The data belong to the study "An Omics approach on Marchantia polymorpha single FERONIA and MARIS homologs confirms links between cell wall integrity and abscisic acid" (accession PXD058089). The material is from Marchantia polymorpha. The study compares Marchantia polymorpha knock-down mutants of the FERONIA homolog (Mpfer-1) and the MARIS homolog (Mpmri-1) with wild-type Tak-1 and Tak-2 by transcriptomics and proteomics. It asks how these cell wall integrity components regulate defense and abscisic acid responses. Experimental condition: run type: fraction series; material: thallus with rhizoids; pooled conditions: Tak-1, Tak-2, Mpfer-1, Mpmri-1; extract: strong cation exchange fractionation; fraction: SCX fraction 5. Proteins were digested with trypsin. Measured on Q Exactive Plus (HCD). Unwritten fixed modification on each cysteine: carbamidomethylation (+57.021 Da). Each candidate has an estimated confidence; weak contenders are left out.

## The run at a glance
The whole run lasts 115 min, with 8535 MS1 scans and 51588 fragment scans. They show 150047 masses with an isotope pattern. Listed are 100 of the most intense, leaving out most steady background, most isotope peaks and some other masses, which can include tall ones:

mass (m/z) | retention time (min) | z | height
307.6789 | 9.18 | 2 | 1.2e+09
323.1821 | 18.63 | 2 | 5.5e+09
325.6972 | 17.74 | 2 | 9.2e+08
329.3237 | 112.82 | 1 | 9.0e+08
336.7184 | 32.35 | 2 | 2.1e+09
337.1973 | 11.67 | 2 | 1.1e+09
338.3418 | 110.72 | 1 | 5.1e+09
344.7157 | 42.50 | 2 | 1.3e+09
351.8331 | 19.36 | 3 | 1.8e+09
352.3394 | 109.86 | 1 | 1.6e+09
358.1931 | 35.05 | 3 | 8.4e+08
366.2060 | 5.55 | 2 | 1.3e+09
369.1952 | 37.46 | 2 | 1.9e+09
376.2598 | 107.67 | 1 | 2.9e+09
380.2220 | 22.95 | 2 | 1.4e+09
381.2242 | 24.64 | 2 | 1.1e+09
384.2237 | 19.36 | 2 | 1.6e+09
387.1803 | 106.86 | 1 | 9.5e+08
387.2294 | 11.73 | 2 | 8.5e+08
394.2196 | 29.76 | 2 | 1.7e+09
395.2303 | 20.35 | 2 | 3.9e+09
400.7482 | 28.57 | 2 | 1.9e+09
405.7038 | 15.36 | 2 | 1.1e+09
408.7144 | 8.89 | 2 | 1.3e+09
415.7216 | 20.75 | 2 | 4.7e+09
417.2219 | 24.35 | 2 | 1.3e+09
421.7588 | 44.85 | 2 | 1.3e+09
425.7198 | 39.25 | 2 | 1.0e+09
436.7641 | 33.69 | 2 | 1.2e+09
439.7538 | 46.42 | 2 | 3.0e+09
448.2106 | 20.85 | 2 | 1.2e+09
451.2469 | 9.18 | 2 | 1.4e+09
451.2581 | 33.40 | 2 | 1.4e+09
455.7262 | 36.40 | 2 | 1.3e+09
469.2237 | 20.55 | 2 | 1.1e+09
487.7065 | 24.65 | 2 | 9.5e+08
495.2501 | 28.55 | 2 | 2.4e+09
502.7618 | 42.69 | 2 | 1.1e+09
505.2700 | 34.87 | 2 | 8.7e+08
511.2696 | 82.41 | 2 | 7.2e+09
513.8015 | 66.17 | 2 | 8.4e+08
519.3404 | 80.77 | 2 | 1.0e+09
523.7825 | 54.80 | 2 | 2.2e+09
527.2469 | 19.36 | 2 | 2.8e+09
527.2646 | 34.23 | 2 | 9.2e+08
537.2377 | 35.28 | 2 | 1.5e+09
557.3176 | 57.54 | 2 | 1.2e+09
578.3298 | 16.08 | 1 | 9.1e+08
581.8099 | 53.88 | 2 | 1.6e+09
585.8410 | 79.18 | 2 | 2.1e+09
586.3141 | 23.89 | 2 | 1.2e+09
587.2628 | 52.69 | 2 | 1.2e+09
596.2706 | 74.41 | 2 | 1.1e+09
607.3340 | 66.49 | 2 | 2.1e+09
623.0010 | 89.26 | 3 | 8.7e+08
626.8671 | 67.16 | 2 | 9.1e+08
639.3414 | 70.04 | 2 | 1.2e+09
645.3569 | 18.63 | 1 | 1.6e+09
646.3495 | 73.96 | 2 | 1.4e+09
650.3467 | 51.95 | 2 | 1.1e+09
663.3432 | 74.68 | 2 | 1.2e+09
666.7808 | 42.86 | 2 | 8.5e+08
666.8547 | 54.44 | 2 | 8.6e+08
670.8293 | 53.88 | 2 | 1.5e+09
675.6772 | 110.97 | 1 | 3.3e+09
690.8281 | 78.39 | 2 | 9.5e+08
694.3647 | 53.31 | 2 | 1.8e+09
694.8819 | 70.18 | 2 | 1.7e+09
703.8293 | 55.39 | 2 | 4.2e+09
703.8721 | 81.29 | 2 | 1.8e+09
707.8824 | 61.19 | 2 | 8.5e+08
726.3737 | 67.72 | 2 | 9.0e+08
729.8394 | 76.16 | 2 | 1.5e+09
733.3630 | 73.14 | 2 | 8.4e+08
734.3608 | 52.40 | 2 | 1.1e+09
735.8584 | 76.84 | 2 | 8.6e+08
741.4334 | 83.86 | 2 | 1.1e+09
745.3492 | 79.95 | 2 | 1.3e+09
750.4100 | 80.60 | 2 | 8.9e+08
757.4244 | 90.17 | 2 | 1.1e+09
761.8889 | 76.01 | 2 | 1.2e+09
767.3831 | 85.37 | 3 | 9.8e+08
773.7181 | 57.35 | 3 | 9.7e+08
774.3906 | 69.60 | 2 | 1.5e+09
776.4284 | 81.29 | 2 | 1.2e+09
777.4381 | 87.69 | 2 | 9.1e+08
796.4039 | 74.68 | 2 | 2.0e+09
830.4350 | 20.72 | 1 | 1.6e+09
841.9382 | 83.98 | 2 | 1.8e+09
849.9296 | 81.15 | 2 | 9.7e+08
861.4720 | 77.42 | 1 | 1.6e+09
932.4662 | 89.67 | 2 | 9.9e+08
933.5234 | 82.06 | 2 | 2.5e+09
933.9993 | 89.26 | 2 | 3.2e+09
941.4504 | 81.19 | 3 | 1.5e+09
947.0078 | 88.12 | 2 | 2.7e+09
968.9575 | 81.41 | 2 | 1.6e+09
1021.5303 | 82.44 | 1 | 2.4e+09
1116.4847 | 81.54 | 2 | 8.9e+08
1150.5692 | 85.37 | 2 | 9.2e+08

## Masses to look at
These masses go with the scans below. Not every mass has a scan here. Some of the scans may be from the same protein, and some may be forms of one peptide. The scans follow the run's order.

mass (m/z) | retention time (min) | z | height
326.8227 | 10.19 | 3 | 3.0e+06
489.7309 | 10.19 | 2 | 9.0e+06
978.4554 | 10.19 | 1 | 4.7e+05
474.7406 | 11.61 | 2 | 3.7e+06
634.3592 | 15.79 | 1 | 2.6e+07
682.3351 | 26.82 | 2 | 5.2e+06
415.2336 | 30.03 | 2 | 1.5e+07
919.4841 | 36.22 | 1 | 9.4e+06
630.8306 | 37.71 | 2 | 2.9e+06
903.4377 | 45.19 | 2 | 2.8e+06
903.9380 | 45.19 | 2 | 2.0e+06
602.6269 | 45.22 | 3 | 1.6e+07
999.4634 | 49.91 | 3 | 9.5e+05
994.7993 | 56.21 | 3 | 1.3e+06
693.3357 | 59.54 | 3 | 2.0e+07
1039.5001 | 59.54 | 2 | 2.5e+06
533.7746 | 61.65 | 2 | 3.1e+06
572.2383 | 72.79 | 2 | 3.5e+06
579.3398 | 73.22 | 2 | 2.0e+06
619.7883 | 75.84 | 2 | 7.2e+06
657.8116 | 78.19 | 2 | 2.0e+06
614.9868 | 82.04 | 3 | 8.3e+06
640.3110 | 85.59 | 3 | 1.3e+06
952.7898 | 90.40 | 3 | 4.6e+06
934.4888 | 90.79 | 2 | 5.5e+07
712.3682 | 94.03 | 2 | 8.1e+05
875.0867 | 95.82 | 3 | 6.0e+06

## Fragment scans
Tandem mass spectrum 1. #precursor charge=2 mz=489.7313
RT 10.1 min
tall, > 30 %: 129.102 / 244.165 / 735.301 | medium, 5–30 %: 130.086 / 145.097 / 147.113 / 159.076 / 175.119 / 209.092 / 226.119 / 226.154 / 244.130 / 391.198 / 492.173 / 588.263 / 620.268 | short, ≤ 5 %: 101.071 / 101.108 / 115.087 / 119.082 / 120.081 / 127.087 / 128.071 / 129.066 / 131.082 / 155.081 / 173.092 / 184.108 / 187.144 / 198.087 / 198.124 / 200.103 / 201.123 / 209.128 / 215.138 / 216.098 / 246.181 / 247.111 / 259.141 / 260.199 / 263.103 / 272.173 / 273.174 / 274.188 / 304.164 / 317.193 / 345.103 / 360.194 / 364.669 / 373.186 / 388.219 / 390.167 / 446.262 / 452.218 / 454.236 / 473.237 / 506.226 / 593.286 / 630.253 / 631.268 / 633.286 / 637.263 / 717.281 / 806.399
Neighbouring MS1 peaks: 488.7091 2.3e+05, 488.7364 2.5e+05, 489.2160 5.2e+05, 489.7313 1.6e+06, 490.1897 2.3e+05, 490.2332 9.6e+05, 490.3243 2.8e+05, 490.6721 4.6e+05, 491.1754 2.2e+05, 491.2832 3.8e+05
Putative IDs:
1) DKFDGGDPK (99%)
Source protein: Pentacotripeptide-repeat region of PRORP domain-containing protein (AXG93_4102s1040, A0A176VYQ6)
Assigned peaks: 101.108 = immonium K, 120.081 = immonium F, 129.102 = y1-H2O, 130.086 = y1-NH3, 147.113 = y1, 226.119 = b2-H2O, 226.154 = y2-H2O, 244.130 = b2, 244.165 = y2, 263.103 = int FD, 345.103 = int DGGD, 373.186 = b3-H2O, 391.198 = b3, 473.237 = y5, 506.226 = b4, 588.263 = y6, 620.268 = b6, 717.281 = b7-H2O, 735.301 = b7

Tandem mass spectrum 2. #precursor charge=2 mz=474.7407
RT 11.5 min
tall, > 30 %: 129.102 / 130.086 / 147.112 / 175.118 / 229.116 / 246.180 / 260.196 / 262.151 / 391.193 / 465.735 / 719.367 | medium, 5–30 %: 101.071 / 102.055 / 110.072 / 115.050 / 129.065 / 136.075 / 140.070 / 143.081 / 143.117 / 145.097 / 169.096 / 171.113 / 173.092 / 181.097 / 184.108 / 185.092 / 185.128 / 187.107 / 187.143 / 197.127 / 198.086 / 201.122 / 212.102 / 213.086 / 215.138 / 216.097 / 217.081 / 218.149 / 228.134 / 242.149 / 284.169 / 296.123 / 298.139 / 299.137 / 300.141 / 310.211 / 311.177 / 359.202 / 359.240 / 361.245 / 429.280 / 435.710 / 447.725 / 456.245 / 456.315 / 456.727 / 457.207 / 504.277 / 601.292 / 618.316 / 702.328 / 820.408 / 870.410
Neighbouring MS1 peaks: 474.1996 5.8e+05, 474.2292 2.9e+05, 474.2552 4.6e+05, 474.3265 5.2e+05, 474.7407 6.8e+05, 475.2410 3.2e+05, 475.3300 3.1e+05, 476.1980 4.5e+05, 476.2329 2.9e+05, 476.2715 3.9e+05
Putative IDs:
1) QTTNLESR (99%)
Source protein: Autophagy-related protein (AXG93_1299s1290, A0A176WNT0)
Assigned peaks: 101.071 = a1, 102.055 = immonium E, 175.118 = y1, 212.102 = b2-H2O, 213.086 = b2-NH3, 262.151 = y2, 391.193 = y3, 465.735 = p-H2O^2, 504.277 = y4, 601.292 = y5-NH3, 618.316 = y5, 719.367 = y6, 820.408 = y7

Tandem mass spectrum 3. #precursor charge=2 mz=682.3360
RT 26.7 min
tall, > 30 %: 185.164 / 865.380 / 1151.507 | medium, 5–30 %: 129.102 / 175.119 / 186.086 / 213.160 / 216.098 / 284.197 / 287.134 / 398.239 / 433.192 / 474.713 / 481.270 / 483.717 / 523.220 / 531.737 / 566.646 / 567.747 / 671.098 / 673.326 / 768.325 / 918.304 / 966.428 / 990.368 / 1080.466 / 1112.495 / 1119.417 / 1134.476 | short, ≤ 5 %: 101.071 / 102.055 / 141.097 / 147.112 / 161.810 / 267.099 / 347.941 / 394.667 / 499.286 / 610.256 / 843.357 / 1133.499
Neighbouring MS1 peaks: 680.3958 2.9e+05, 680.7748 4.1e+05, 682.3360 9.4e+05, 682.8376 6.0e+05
Putative IDs:
1) IVANTPGTSCTSR (99%)
Source protein: Pentacotripeptide-repeat region of PRORP domain-containing protein (AXG93_4102s1040, A0A176VYQ6)
Assigned peaks: 175.119 = y1, 185.164 = a2, 186.086 = int AN, 213.160 = b2, 216.098 = int NT, 284.197 = b3, 287.134 = int ANT, 398.239 = b4, 433.192 = y8^2, 474.713 = y9-H2O^2, 481.270 = b5-H2O, 483.717 = y9^2, 499.286 = b5, 523.220 = y4, 531.737 = y10-H2O^2, 567.747 = y11-NH3^2, 610.256 = y5, 673.326 = p-H2O^2, 768.325 = y7, 865.380 = y8, 966.428 = y9, 1080.466 = y10, 1133.499 = y11-H2O, 1134.476 = y11-NH3, 1151.507 = y11

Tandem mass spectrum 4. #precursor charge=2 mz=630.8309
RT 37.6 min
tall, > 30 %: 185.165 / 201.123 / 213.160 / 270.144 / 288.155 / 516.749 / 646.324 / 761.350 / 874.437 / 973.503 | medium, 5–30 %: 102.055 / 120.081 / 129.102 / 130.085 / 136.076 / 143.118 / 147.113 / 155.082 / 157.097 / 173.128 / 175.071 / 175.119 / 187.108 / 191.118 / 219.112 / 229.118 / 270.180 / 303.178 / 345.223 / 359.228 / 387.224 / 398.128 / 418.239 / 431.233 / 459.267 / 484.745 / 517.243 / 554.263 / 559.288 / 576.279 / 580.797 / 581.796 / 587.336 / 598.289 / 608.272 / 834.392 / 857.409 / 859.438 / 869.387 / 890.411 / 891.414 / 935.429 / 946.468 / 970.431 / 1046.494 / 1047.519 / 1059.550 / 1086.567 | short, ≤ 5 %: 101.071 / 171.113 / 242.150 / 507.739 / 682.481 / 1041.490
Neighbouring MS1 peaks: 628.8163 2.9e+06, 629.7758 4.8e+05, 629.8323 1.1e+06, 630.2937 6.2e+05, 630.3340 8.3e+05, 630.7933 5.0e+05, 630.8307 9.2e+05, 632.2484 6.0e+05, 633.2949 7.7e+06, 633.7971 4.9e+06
Putative IDs:
1) SSLVLDSQQQR (99%)
Source protein: Uncharacterized protein (AXG93_59s1080, A0A176W2G1)
Assigned peaks: 101.071 = immonium Q, 173.128 = int SL-CO, 175.071 = b2, 175.119 = y1, 185.165 = int LV-CO, 201.123 = int SL, 213.160 = int LV, 229.118 = int LD, 270.144 = b3-H2O, 288.155 = b3, 303.178 = y2, 359.228 = a4, 387.224 = b4, 431.233 = y3, 559.288 = y4, 646.324 = y5, 761.350 = y6, 857.409 = y7-NH3, 874.437 = y7, 973.503 = y8

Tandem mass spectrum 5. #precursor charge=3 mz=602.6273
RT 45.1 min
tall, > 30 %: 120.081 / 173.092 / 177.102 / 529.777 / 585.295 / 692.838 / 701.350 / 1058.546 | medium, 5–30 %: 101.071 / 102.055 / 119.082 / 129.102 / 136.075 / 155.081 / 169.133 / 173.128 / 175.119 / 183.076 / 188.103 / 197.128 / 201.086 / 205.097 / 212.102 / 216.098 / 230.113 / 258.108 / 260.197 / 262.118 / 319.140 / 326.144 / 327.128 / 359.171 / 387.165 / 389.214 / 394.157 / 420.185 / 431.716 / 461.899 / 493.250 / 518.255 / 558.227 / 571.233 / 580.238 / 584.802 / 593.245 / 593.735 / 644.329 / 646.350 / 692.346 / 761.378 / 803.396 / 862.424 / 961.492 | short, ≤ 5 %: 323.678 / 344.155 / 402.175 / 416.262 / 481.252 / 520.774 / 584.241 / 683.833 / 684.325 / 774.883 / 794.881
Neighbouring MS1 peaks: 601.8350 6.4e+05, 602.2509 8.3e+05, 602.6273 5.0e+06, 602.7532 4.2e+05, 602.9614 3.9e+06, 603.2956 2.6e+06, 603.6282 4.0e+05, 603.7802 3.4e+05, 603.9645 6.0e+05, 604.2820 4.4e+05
Putative IDs:
1) EAGFNTQPVTDKEVDR (99%)
Source protein: Pentacotripeptide-repeat region of PRORP domain-containing protein (AXG93_4102s1040, A0A176VYQ6)
Assigned peaks: 101.071 = immonium Q, 102.055 = a1, 120.081 = immonium F, 169.133 = int PV-CO, 173.092 = a2, 175.119 = y1, 177.102 = int GF-CO, 183.076 = b2-H2O, 188.103 = int NT-CO, 197.128 = int PV, 201.086 = b2, 205.097 = int GF, 216.098 = int NT, 230.113 = a3, 258.108 = b3, 262.118 = int FN, 319.140 = int GFN, 323.678 = y5^2, 326.144 = int NTQ-H2O, 344.155 = int NTQ, 387.165 = b4-H2O, 389.214 = y3, 420.185 = int GFNT, 431.716 = y7^2, 481.252 = y8^2, 518.255 = y4, 520.774 = y9-H2O^2, 529.777 = y9^2, 584.802 = y10-H2O^2, 585.295 = y10-NH3^2, 644.329 = y11^2, 646.350 = y5, 692.346 = y12-H2O^2, 692.838 = y12-NH3^2, 701.350 = y12^2, 761.378 = y6, 774.883 = y13^2, 794.881 = y14-NH3^2, 803.396 = y14^2, 862.424 = y7, 961.492 = y8, 1058.546 = y9

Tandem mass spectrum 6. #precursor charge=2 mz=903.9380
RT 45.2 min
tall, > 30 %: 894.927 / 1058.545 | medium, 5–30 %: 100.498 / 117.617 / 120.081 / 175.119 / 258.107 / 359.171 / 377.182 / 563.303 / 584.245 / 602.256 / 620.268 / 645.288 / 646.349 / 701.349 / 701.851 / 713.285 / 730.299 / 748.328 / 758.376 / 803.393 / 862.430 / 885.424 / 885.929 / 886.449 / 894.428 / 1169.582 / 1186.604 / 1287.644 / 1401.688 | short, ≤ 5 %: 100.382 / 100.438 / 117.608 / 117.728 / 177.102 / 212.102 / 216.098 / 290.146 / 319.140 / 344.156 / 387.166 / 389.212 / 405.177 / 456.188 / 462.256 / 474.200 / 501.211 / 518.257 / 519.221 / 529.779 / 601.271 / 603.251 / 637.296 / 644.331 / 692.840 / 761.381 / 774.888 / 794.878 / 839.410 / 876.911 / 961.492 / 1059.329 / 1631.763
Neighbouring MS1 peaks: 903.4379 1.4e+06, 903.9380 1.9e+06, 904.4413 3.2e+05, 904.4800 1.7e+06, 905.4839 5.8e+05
Putative IDs:
1) EAGFNTQPVTDKEVDR at M+1 (99%)
Source protein: Pentacotripeptide-repeat region of PRORP domain-containing protein (AXG93_4102s1040, A0A176VYQ6)
Assigned peaks: 120.081 = immonium F, 175.119 = y1, 216.098 = int NT, 258.107 = b3, 290.146 = y2, 319.140 = int GFN, 344.156 = int NTQ, 377.182 = a4, 387.166 = b4-H2O, 389.212 = y3, 405.177 = b4, 501.211 = b5-H2O, 518.257 = y4, 519.221 = b5, 529.779 = y9^2, 602.256 = b6-H2O, 603.251 = b6-NH3, 620.268 = b6, 644.331 = y11^2, 646.349 = y5, 692.840 = y12-NH3^2, 701.349 = y12^2, 701.851 = y12^2 13C, 748.328 = b7, 761.381 = y6, 774.888 = y13^2, 794.878 = y14-NH3^2, 803.393 = y14^2, 862.430 = y7, 894.428 = p-H2O^2, 894.927 = p-NH3^2, 961.492 = y8, 1058.545 = y9, 1169.582 = y10-NH3, 1186.604 = y10, 1287.644 = y11, 1401.688 = y12, 1631.763 = b15

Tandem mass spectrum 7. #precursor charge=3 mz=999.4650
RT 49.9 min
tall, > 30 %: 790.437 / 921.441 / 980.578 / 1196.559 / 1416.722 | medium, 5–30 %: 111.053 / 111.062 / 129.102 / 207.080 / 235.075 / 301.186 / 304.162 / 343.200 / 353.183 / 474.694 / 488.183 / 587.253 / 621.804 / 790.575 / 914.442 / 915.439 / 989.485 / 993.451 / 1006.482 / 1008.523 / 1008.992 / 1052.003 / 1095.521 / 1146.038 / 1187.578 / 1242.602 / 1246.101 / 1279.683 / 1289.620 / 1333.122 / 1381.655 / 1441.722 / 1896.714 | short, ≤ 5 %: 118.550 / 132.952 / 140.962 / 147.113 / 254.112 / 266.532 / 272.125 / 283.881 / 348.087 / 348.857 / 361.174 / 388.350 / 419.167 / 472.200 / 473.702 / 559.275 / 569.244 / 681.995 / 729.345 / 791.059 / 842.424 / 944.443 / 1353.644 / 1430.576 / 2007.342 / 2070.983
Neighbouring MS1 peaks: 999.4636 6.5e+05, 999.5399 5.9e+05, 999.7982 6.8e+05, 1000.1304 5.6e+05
Putative IDs:
1) M[+15.9949]SPSSVTTSSSTGSLEAQHVSANSAQSVDK (90%)
Source protein: DIS3-like exonuclease 2 (Mp_5g20950, A0AAF6BKK2)
Assigned peaks: 129.102 = y1-H2O, 147.113 = y1, 207.080 = a2, 235.075 = b2, 254.112 = int SPS-H2O, 272.125 = int SPS, 343.200 = y3-H2O, 419.167 = b4, 488.183 = b5-H2O, 559.275 = y5-NH3, 587.253 = b6-H2O, 621.804 = y12^2, 842.424 = y16^2, 914.442 = y18^2, 921.441 = y28^3, 993.451 = p-H2O^3, 1006.482 = y10, 1052.003 = y21^2, 1095.521 = y22^2, 1146.038 = y23^2, 1187.578 = y24-H2O^2, 1196.559 = y24^2, 1242.602 = y12, 1246.101 = y25^2, 1289.620 = y26^2, 1333.122 = y27^2, 1353.644 = y13-NH3, 1381.655 = y28^2, 1441.722 = y14

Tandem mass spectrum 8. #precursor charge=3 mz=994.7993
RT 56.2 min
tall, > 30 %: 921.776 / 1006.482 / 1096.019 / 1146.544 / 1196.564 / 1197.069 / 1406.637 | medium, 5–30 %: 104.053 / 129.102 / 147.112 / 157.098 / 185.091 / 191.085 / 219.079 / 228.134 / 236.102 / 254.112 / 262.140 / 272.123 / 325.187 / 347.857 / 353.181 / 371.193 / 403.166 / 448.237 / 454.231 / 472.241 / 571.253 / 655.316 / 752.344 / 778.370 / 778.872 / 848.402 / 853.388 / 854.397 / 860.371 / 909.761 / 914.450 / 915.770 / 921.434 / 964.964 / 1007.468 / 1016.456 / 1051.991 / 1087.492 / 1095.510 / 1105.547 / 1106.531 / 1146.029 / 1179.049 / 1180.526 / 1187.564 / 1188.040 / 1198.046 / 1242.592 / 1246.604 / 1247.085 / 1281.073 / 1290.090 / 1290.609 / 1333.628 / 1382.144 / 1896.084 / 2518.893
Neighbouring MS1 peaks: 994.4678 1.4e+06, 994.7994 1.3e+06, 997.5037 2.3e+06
Putative IDs:
1) MSPSSVTTSSSTGSLEAQHVSANSAQSVDK at M+2 (99%)
Source protein: DIS3-like exonuclease 2 (Mp_5g20950, A0AAF6BKK2)
Assigned peaks: 104.053 = immonium M, 129.102 = y1-H2O, 147.112 = y1, 191.085 = a2, 219.079 = b2, 254.112 = int SPS-H2O, 262.140 = y2, 272.123 = int SPS, 371.193 = int PSSV, 403.166 = b4, 448.237 = y4, 472.241 = int PSSVT, 571.253 = b6-H2O, 848.402 = y8, 860.371 = b9-H2O, 914.450 = y18^2, 921.434 = y28^3, 921.776 = y28^3 13C, 964.964 = y19^2, 1006.482 = y10, 1051.991 = y21^2, 1095.510 = y22^2, 1096.019 = y22^2 13C, 1105.547 = y11, 1146.029 = y23^2, 1187.564 = y24-H2O^2, 1188.040 = y24-NH3^2, 1196.564 = y24^2, 1197.069 = y24^2 13C, 1242.592 = y12

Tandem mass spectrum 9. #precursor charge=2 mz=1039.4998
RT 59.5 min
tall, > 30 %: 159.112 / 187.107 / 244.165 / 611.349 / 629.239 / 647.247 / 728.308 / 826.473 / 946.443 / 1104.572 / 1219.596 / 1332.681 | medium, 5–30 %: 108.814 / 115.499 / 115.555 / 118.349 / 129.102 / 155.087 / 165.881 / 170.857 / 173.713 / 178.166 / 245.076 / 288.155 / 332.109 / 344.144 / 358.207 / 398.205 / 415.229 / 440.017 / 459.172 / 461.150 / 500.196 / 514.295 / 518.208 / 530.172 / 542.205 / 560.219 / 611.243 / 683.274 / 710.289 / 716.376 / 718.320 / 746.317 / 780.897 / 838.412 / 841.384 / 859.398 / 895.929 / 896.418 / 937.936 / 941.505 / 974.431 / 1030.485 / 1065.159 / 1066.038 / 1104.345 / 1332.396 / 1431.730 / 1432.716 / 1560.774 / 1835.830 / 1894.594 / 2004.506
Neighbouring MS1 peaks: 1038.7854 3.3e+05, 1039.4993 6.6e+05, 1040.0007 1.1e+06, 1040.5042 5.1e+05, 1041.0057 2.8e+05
Putative IDs:
1) SVTDDEVLDYDSKPVGNPK (99%)
Source protein: PH domain-containing protein (AXG93_2528s1470, A0A176WQ84)
Assigned peaks: 129.102 = y1-H2O, 159.112 = a2, 187.107 = b2, 244.165 = y2, 245.076 = int DE, 288.155 = b3, 332.109 = int TDD, 344.144 = int DEV, 358.207 = y3, 398.205 = y4-NH3, 415.229 = y4, 459.172 = int DDEV, 461.150 = int TDDE, 500.196 = b5-H2O, 514.295 = y5, 518.208 = b5, 611.349 = y6, 629.239 = b6-H2O, 647.247 = b6, 716.376 = y13^2, 718.320 = a7, 728.308 = b7-H2O, 746.317 = b7, 780.897 = y14^2, 826.473 = y8, 838.412 = y15^2, 841.384 = b8-H2O, 859.398 = b8, 895.929 = y16^2, 937.936 = y17-NH3^2, 941.505 = y9, 946.443 = y17^2, 974.431 = b9, 1030.485 = p-H2O^2, 1104.572 = y10, 1219.596 = y11, 1332.681 = y12, 1431.730 = y13, 1560.774 = y14

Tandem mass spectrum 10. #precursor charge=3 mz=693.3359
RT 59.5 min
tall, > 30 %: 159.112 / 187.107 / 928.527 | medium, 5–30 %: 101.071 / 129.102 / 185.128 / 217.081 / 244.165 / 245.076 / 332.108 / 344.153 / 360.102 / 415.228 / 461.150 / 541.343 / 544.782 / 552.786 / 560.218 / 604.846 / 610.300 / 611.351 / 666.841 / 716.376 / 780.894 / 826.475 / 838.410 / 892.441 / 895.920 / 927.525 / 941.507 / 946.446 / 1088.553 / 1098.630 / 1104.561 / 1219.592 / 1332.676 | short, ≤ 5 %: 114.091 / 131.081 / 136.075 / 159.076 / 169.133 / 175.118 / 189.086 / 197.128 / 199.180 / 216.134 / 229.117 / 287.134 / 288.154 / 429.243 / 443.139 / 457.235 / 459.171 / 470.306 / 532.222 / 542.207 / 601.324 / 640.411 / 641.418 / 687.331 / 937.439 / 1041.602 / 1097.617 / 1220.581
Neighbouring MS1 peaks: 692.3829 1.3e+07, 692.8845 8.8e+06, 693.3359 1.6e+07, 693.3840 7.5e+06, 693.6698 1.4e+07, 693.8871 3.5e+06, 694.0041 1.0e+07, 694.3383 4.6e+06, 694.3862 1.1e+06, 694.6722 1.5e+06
The same neutral mass as scan 9, in a different charge state and at about the same time. The peaks in common include that scan's y10, y11, y12, y13^2, y14^2, y15^2, y16^2 and y17^2.
Putative IDs:
1) SVTDDEVLDYDSKPVGNPK (99%)
Source protein: PH domain-containing protein (AXG93_2528s1470, A0A176WQ84)
Assigned peaks: 129.102 = y1-H2O, 136.075 = immonium Y, 159.112 = a2, 169.133 = int PV-CO, 187.107 = b2, 189.086 = int TD-CO, 197.128 = int PV, 216.134 = int SK, 217.081 = int TD, 229.117 = int EV, 244.165 = y2, 245.076 = int DE, 288.154 = b3, 332.108 = int TDD, 360.102 = int DDE, 415.228 = y4, 459.171 = int DDEV, 461.150 = int TDDE, 552.786 = y10^2, 610.300 = y11^2, 611.351 = y6, 666.841 = y12^2, 687.331 = p-H2O^3, 716.376 = y13^2, 780.894 = y14^2, 826.475 = y8, 838.410 = y15^2, 895.920 = y16^2, 937.439 = y17-H2O^2, 941.507 = y9, 946.446 = y17^2, 1104.561 = y10, 1219.592 = y11, 1332.676 = y12
Likely co-fragmented peptide: SAQGITGEVAPVVR, 2+, precursor 692.38. Ions: 159.076 = b2, 175.118 = y1, 287.134 = b3, 344.153 = b4, 470.306 = y4, 541.343 = y5, 640.411 = y6, 927.525 = y9

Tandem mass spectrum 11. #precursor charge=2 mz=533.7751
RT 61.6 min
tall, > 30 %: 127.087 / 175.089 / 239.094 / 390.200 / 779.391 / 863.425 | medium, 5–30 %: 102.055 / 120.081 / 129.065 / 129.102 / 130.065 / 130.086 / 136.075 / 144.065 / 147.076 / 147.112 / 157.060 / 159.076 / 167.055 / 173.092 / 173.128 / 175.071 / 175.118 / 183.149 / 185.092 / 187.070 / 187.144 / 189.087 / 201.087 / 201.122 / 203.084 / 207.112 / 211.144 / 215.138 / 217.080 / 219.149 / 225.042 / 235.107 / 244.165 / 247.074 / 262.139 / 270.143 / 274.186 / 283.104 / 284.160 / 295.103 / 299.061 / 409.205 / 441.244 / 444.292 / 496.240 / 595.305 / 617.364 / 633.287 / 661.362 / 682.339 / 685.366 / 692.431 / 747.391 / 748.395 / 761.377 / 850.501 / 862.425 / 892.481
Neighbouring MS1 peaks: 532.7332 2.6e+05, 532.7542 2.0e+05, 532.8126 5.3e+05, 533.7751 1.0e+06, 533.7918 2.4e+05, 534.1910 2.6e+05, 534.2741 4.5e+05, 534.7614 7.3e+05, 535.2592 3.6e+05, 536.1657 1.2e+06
Putative IDs:
1) SSLPSVSFDK (99%)
Source protein: DIS3-like exonuclease 2 (Mp_5g20950, A0AAF6BKK2)
Assigned peaks: 120.081 = immonium F, 129.102 = y1-H2O, 130.086 = y1-NH3, 147.076 = a2, 147.112 = y1, 157.060 = b2-H2O, 175.071 = b2, 262.139 = y2, 270.143 = b3-H2O, 284.160 = int PSV, 390.200 = y7^2, 409.205 = y3, 496.240 = y4, 595.305 = y5, 633.287 = int PSVSFD, 682.339 = y6, 761.377 = y7-H2O, 779.391 = y7, 892.481 = y8

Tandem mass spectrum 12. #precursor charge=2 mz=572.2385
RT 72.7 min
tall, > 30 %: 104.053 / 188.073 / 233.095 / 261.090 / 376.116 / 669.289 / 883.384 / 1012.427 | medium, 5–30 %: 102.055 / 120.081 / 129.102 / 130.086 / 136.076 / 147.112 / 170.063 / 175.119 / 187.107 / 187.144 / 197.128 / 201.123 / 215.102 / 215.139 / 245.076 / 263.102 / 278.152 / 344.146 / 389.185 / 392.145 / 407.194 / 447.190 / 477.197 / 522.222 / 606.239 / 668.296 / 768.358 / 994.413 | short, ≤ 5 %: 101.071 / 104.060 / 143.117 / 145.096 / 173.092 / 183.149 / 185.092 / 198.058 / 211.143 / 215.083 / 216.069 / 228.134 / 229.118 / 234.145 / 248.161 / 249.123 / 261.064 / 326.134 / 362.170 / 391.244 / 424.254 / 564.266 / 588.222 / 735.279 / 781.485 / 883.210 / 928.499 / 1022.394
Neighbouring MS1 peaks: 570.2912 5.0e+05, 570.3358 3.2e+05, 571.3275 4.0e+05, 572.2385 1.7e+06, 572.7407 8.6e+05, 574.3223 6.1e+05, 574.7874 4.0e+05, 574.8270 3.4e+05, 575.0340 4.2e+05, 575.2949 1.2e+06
Putative IDs:
1) MEDVFDEMK (99%)
Source protein: Pentacotripeptide-repeat region of PRORP domain-containing protein (AXG93_4102s1040, A0A176VYQ6)
Assigned peaks: 102.055 = immonium E, 104.053 = immonium M, 120.081 = immonium F, 129.102 = y1-H2O, 130.086 = y1-NH3, 147.112 = y1, 187.107 = int DV-CO, 215.102 = int DV, 233.095 = a2, 245.076 = int ED, 261.090 = b2, 263.102 = int FD, 278.152 = y2, 326.134 = int EDV-H2O, 344.146 = int EDV, 362.170 = int DVF, 376.116 = b3, 389.185 = y3-H2O, 392.145 = int FDE, 407.194 = y3, 477.197 = int DVFD, 522.222 = y4, 669.289 = y5, 768.358 = y6, 883.384 = y7, 994.413 = y8-H2O, 1012.427 = y8

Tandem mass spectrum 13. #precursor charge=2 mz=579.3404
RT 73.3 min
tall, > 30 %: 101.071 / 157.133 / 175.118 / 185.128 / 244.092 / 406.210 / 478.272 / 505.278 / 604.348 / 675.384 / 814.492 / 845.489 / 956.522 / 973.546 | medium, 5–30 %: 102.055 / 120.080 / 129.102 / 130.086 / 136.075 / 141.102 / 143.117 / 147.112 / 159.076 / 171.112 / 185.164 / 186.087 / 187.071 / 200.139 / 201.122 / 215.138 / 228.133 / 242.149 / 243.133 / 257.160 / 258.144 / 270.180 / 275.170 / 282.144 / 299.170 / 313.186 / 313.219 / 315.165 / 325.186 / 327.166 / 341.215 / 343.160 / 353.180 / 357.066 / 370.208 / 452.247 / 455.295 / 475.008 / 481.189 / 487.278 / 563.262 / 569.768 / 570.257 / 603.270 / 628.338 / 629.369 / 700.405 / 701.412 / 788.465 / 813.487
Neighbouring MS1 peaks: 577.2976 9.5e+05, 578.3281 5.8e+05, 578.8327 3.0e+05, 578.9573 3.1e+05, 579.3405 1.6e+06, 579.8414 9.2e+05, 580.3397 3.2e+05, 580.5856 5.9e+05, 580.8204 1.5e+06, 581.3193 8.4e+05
Putative IDs:
1) ALQGLAVVMQK (99%)
Source protein: Uncharacterized protein (AXG93_2742s1040, A0A176VHY4)
Assigned peaks: 101.071 = immonium Q, 129.102 = y1-H2O, 130.086 = y1-NH3, 143.117 = int GL-CO, 147.112 = y1, 157.133 = a2, 171.112 = int GL, 185.128 = b2, 186.087 = int QG, 242.149 = int LQ, 257.160 = y2-H2O, 258.144 = y2-NH3, 270.180 = int AVV, 275.170 = y2, 299.170 = int LQG, 313.186 = b3, 341.215 = int GLAV, 353.180 = b4-NH3, 370.208 = b4, 406.210 = y3, 487.278 = y9^2, 505.278 = y4, 604.348 = y5, 675.384 = y6, 788.465 = y7, 845.489 = y8, 956.522 = y9-NH3, 973.546 = y9
Likely co-fragmented peptide: DAGVIAGLNVAR, 2+, precursor 578.33. Ions: 175.118 = y1, 187.071 = b2, 244.092 = b3, 343.160 = b4, 629.369 = y6, 700.405 = y7, 813.487 = y8

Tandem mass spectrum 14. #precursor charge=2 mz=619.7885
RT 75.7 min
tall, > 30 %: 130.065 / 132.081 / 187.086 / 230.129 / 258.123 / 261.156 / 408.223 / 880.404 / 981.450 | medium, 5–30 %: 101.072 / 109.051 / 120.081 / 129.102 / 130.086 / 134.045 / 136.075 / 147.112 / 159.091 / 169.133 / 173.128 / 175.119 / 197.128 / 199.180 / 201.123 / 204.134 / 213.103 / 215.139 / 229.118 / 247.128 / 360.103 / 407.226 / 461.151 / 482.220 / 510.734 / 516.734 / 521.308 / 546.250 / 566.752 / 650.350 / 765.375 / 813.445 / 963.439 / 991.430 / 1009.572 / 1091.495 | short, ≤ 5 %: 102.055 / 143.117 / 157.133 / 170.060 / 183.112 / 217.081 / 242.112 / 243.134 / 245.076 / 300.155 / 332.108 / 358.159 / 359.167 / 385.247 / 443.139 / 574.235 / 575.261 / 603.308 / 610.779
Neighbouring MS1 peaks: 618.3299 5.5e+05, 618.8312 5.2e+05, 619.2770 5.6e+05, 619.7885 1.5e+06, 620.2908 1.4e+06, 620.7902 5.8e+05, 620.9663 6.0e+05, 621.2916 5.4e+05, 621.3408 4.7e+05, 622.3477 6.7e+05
Putative IDs:
1) AWTDDEIFGGK (99%)
Source protein: Pentacotripeptide-repeat region of PRORP domain-containing protein (AXG93_4102s1040, A0A176VYQ6)
Assigned peaks: 102.055 = immonium E, 120.081 = immonium F, 129.102 = y1-H2O, 130.086 = y1-NH3, 147.112 = y1, 159.091 = immonium W, 204.134 = y2, 215.139 = int EI-CO, 217.081 = int TD, 230.129 = a2, 243.134 = int EI, 245.076 = int DE, 258.123 = b2, 261.156 = y3, 332.108 = int TDD, 358.159 = int DEI, 359.167 = b3, 360.103 = int DDE, 408.223 = y4, 461.151 = int TDDE, 482.220 = y9-H2O^2, 521.308 = y5, 575.261 = y10-H2O^2, 610.779 = p-H2O^2, 650.350 = y6, 765.375 = y7, 880.404 = y8, 963.439 = y9-H2O, 981.450 = y9

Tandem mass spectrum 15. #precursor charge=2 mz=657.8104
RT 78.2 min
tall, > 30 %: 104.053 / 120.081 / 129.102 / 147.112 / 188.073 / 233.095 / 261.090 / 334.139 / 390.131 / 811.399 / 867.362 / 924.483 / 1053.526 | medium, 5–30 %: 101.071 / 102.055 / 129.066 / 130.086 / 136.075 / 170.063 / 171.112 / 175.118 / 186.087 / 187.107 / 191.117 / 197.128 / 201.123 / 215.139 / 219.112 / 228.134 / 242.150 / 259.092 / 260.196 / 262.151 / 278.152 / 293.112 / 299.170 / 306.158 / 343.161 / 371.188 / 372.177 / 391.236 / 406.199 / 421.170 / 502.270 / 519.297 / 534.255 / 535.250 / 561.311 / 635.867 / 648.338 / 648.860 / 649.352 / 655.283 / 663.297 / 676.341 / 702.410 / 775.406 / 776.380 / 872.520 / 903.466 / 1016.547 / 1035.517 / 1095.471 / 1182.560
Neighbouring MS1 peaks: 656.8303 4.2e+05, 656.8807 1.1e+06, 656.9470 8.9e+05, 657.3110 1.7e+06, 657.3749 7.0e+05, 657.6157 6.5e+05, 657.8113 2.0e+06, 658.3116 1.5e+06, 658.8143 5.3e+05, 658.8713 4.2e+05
Putative IDs:
1) MEEIYEQLMK at M+1 (99%)
Source protein: Pentacotripeptide-repeat region of PRORP domain-containing protein (AXG93_4102s1040, A0A176VYQ6)
Assigned peaks: 101.071 = immonium Q, 102.055 = immonium E, 104.053 = immonium M, 129.102 = y1-H2O, 130.086 = y1-NH3, 136.075 = immonium Y, 147.112 = y1, 233.095 = a2, 242.150 = int QL, 259.092 = int EE, 261.090 = b2, 278.152 = y2, 293.112 = int YE, 371.188 = int EQL, 372.177 = int EEI, 390.131 = b3, 391.236 = y3, 406.199 = y6^2, 421.170 = int YEQ, 502.270 = y4-NH3, 519.297 = y4, 534.255 = int IYEQ, 648.338 = y5, 811.399 = y6, 924.483 = y7, 1035.517 = y8-H2O, 1053.526 = y8, 1182.560 = y9

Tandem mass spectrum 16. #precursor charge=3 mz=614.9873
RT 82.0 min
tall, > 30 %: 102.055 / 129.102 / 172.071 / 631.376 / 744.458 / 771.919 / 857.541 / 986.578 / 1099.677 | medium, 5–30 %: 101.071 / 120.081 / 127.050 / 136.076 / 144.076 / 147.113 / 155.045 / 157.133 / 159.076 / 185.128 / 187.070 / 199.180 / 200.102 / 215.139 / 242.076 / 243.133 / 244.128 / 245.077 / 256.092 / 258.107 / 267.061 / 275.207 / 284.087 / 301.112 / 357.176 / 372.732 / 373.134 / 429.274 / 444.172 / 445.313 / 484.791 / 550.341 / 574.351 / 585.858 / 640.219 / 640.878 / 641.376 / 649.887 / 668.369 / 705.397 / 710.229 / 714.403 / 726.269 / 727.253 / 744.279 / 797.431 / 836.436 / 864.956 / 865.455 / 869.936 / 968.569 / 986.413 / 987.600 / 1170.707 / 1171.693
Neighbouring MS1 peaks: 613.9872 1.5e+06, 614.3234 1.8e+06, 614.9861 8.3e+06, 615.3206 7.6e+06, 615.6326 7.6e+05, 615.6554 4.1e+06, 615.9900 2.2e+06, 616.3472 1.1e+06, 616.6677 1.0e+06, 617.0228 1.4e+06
Putative IDs:
1) NGEDEQALELLGEAVKK (99%)
Source protein: Uncharacterized protein (AXG93_2742s1040, A0A176VHY4)
Assigned peaks: 101.071 = immonium Q, 102.055 = immonium E, 129.102 = y1-H2O, 144.076 = a2, 147.113 = y1, 155.045 = b2-NH3, 157.133 = int AL-CO, 159.076 = int GE-CO, 172.071 = b2, 185.128 = int AL, 187.070 = int GE, 200.102 = int QA, 215.139 = int LE-CO, 243.133 = int LE, 245.077 = int ED, 258.107 = int EQ, 275.207 = y2, 284.087 = b3-NH3, 301.112 = b3, 357.176 = int GEAV, 372.732 = y7^2, 373.134 = int DEQ, 429.274 = y8^2, 444.172 = int DEQA, 445.313 = y4, 484.791 = y9-H2O^2, 550.341 = y10^2, 574.351 = y5, 585.858 = y11^2, 631.376 = y6, 640.878 = y12-H2O^2, 641.376 = y12-NH3^2, 649.887 = y12^2, 705.397 = y13-H2O^2, 714.403 = y13^2, 726.269 = b7-H2O, 727.253 = b7-NH3, 744.279 = b7, 744.458 = y7, 771.919 = y14^2, 836.436 = y15^2, 857.541 = y8, 864.956 = y16^2, 865.455 = y16^2 13C, 968.569 = y9-H2O, 986.413 = b9, 986.578 = y9, 1099.677 = y10, 1170.707 = y11

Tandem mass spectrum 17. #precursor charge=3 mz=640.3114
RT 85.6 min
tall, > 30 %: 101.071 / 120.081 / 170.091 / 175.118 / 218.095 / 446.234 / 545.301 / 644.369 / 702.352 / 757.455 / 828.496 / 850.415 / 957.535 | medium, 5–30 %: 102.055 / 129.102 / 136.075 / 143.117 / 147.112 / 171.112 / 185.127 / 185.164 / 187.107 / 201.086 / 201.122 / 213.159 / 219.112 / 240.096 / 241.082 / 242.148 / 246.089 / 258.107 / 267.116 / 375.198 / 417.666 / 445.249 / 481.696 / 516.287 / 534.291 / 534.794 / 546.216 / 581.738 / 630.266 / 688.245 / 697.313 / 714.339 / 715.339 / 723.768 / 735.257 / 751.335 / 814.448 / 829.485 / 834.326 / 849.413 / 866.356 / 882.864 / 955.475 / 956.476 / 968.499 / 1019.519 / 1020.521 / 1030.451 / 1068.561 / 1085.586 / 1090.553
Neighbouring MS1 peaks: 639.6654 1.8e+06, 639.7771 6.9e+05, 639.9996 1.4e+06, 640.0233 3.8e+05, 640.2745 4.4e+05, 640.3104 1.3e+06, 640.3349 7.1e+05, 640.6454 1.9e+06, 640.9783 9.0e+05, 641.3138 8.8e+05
Putative IDs:
1) NMTDSDAVQEALVVAAER (99%)
Source protein: DIS3-like exonuclease 2 (Mp_5g20950, A0AAF6BKK2)
Assigned peaks: 101.071 = immonium Q, 102.055 = immonium E, 143.117 = int AV-CO, 171.112 = int AV, 175.118 = y1, 185.127 = int AL, 185.164 = int LV-CO, 201.086 = int EA, 213.159 = int LV, 218.095 = a2, 240.096 = int QE-H2O, 242.148 = int VAA, 246.089 = b2, 258.107 = int QE, 375.198 = y3, 446.234 = y4, 534.291 = y10-H2O^2, 534.794 = y10-H2O^2 13C, 545.301 = y5, 644.369 = y6, 735.257 = b7, 757.455 = y7, 828.496 = y8, 834.326 = b8, 957.535 = y9, 1068.561 = y10-NH3, 1085.586 = y10

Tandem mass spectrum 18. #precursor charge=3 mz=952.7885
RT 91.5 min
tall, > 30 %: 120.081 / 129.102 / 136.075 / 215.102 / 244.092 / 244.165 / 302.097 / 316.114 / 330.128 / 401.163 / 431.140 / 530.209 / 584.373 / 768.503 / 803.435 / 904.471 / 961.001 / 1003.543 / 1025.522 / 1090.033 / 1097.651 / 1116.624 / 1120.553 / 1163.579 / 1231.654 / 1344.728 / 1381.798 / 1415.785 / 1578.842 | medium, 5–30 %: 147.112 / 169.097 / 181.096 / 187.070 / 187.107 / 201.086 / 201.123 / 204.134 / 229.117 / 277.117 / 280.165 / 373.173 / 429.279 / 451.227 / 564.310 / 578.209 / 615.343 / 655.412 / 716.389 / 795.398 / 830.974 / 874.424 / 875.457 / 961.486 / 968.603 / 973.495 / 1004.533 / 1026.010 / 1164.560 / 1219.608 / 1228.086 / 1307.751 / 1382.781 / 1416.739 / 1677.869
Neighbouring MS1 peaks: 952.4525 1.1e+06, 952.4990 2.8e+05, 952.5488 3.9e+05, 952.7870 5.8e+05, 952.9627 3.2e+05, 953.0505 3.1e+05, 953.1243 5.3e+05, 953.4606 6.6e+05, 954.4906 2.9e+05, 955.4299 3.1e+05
Putative IDs: none found
Several fragments fit a peptide of similar m/z: VDDAEFEENEVYAIDIVTSTGEGKPK, 3+, precursor 952.46. Ions: 147.112 = y1, 215.102 = b2, 244.165 = y2, 330.128 = b3, 401.163 = b4, 429.279 = y4, 530.209 = b5, 615.343 = y6, 716.389 = y7, 904.471 = y9, 1003.543 = y10, 1116.624 = y11, 1231.654 = y12, 1344.728 = y13, 1578.842 = y15

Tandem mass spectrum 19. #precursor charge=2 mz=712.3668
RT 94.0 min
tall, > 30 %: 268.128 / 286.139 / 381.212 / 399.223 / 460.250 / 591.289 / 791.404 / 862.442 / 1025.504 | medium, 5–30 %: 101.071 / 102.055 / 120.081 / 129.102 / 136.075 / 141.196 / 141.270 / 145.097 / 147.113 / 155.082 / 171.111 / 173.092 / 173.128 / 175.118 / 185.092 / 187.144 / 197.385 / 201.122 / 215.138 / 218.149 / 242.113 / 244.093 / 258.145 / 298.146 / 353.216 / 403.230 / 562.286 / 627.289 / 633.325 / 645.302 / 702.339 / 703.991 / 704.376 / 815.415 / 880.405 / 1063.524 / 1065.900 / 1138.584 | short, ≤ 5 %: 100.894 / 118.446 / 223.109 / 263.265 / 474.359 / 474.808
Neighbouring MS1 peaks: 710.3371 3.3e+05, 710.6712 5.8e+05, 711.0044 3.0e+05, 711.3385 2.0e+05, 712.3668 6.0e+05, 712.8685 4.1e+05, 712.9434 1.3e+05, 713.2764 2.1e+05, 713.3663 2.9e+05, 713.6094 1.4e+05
Putative IDs:
1) [+42.0106]-AATLYASLMGGGAAK (99%)
Source protein: PH domain-containing protein (AXG93_2528s1470, A0A176WQ84)
Assigned peaks: 129.102 = y1-H2O, 136.075 = immonium Y, 145.097 = int AT-CO, 147.113 = y1, 155.082 = int AT-H2O, 173.092 = int AT, 185.092 = b2, 187.144 = int TL-CO, 201.122 = y2-NH3, 215.138 = int TL, 218.149 = y2, 258.145 = a3, 268.128 = b3-H2O, 286.139 = b3, 381.212 = b4-H2O, 399.223 = b4, 403.230 = y5, 460.250 = y6, 562.286 = b5, 591.289 = y7, 633.325 = b6, 702.339 = b7-H2O, 704.376 = y8, 791.404 = y9, 862.442 = y10, 1025.504 = y11, 1138.584 = y12

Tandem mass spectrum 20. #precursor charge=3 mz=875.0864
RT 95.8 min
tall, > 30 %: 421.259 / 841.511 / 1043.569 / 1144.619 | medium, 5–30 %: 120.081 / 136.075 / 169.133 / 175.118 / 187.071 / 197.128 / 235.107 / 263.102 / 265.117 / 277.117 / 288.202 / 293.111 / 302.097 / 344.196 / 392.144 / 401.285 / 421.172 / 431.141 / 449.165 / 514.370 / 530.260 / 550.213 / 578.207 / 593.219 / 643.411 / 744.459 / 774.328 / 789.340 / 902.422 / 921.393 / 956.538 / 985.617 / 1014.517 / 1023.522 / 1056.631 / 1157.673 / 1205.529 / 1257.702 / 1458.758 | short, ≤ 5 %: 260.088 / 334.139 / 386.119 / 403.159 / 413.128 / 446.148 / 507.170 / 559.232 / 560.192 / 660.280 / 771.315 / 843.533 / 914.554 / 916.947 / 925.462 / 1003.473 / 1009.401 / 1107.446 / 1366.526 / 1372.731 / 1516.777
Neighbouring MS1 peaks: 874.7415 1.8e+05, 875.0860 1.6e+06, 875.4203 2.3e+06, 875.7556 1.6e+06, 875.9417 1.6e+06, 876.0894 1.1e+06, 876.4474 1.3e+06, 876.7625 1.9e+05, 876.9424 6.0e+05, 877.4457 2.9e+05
Putative IDs:
1) ADDFEPVFGEGSDLTSDPTEILLR (99%)
Source protein: Uncharacterized protein (AXG93_2742s1040, A0A176VHY4)
Assigned peaks: 120.081 = immonium F, 169.133 = int PV-CO, 175.118 = y1, 187.071 = b2, 197.128 = int PV, 235.107 = int DF-CO, 260.088 = int GSD, 263.102 = int DF, 277.117 = int FE, 288.202 = y2, 302.097 = b3, 334.139 = int FGE, 344.196 = int PVF, 392.144 = int DFE, 401.285 = y3, 421.172 = a4, 421.259 = y7^2, 449.165 = b4, 507.170 = int DDFE, 514.370 = y4, 530.260 = int PVFGE, 550.213 = a5, 560.192 = b5-H2O, 578.207 = b5, 643.411 = y5, 744.459 = y6, 774.328 = b7, 841.511 = y7, 916.947 = y17-NH3^2, 921.393 = b8, 925.462 = y17^2, 956.538 = y8, 1014.517 = y19-H2O^2, 1023.522 = y19^2, 1043.569 = y9, 1144.619 = y10, 1257.702 = y11, 1372.731 = y12, 1516.777 = y14
Likely co-fragmented peptide: YEDGETAADLALELLK, 2+, precursor 875.94. Ions: 293.111 = b2, 914.554 = y8, 1056.631 = y10, 1157.673 = y11, 1458.758 = y14

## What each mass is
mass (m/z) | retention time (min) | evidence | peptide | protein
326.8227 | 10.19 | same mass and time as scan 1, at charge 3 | DKFDGGDPK | Pentacotripeptide-repeat region of PRORP domain-containing protein (A0A176VYQ6)
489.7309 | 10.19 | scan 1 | DKFDGGDPK | Pentacotripeptide-repeat region of PRORP domain-containing protein (A0A176VYQ6)
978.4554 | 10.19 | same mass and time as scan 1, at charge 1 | DKFDGGDPK | Pentacotripeptide-repeat region of PRORP domain-containing protein (A0A176VYQ6)
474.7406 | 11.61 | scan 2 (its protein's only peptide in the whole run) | QTTNLESR | Autophagy-related protein (A0A176WNT0) (rests on one peptide)
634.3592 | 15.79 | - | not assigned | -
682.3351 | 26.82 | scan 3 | IVANTPGTSCTSR | Pentacotripeptide-repeat region of PRORP domain-containing protein (A0A176VYQ6)
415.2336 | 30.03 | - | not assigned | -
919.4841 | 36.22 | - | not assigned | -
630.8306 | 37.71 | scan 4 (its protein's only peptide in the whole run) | SSLVLDSQQQR | Uncharacterized protein (A0A176W2G1) (rests on one peptide)
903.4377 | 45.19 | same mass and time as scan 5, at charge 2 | EAGFNTQPVTDKEVDR | Pentacotripeptide-repeat region of PRORP domain-containing protein (A0A176VYQ6)
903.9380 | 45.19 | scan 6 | EAGFNTQPVTDKEVDR at M+1 | Pentacotripeptide-repeat region of PRORP domain-containing protein (A0A176VYQ6)
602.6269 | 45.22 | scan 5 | EAGFNTQPVTDKEVDR | Pentacotripeptide-repeat region of PRORP domain-containing protein (A0A176VYQ6)
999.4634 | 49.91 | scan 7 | M[+15.9949]SPSSVTTSSSTGSLEAQHVSANSAQSVDK | DIS3-like exonuclease 2 (A0AAF6BKK2)
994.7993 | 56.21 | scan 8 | MSPSSVTTSSSTGSLEAQHVSANSAQSVDK at M+2 | DIS3-like exonuclease 2 (A0AAF6BKK2)
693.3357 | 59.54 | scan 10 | SVTDDEVLDYDSKPVGNPK | PH domain-containing protein (A0A176WQ84)
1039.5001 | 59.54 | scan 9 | SVTDDEVLDYDSKPVGNPK | PH domain-containing protein (A0A176WQ84)
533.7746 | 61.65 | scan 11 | SSLPSVSFDK | DIS3-like exonuclease 2 (A0AAF6BKK2)
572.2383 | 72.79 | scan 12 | MEDVFDEMK | Pentacotripeptide-repeat region of PRORP domain-containing protein (A0A176VYQ6)
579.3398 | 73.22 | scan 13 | ALQGLAVVMQK | Uncharacterized protein (A0A176VHY4)
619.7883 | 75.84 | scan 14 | AWTDDEIFGGK | Pentacotripeptide-repeat region of PRORP domain-containing protein (A0A176VYQ6)
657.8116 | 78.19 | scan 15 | MEEIYEQLMK at M+1 | Pentacotripeptide-repeat region of PRORP domain-containing protein (A0A176VYQ6)
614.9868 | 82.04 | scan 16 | NGEDEQALELLGEAVKK | Uncharacterized protein (A0A176VHY4)
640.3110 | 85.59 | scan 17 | NMTDSDAVQEALVVAAER | DIS3-like exonuclease 2 (A0AAF6BKK2)
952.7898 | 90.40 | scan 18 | not assigned | -
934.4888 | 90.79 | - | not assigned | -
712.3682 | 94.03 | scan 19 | [+42.0106]-AATLYASLMGGGAAK | PH domain-containing protein (A0A176WQ84)
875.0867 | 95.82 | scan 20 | ADDFEPVFGEGSDLTSDPTEILLR | Uncharacterized protein (A0A176VHY4)

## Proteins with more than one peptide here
- Scans 1, 3, 5, 6, 12, 14 and 15: 6 peptides of Pentacotripeptide-repeat region of PRORP domain-containing protein (AXG93_4102s1040, A0A176VYQ6). These scans cover residues 187-195, 318-327, 394-406, 495-503 and 540-566 of its 568 residues.
- Scans 7, 8, 11 and 17: 3 peptides of DIS3-like exonuclease 2 (Mp_5g20950, A0AAF6BKK2). These scans cover residues 61-70, 277-306 and 1167-1184 of its 1400 residues.
- Scans 9, 10 and 19: 2 peptides of PH domain-containing protein (AXG93_2528s1470, A0A176WQ84). These scans cover residues 202-216 and 332-350 of its 350 residues.
- Scans 13, 16 and 20: 3 peptides of Uncharacterized protein (AXG93_2742s1040, A0A176VHY4). These scans cover residues 271-294 and 374-401 of its 538 residues.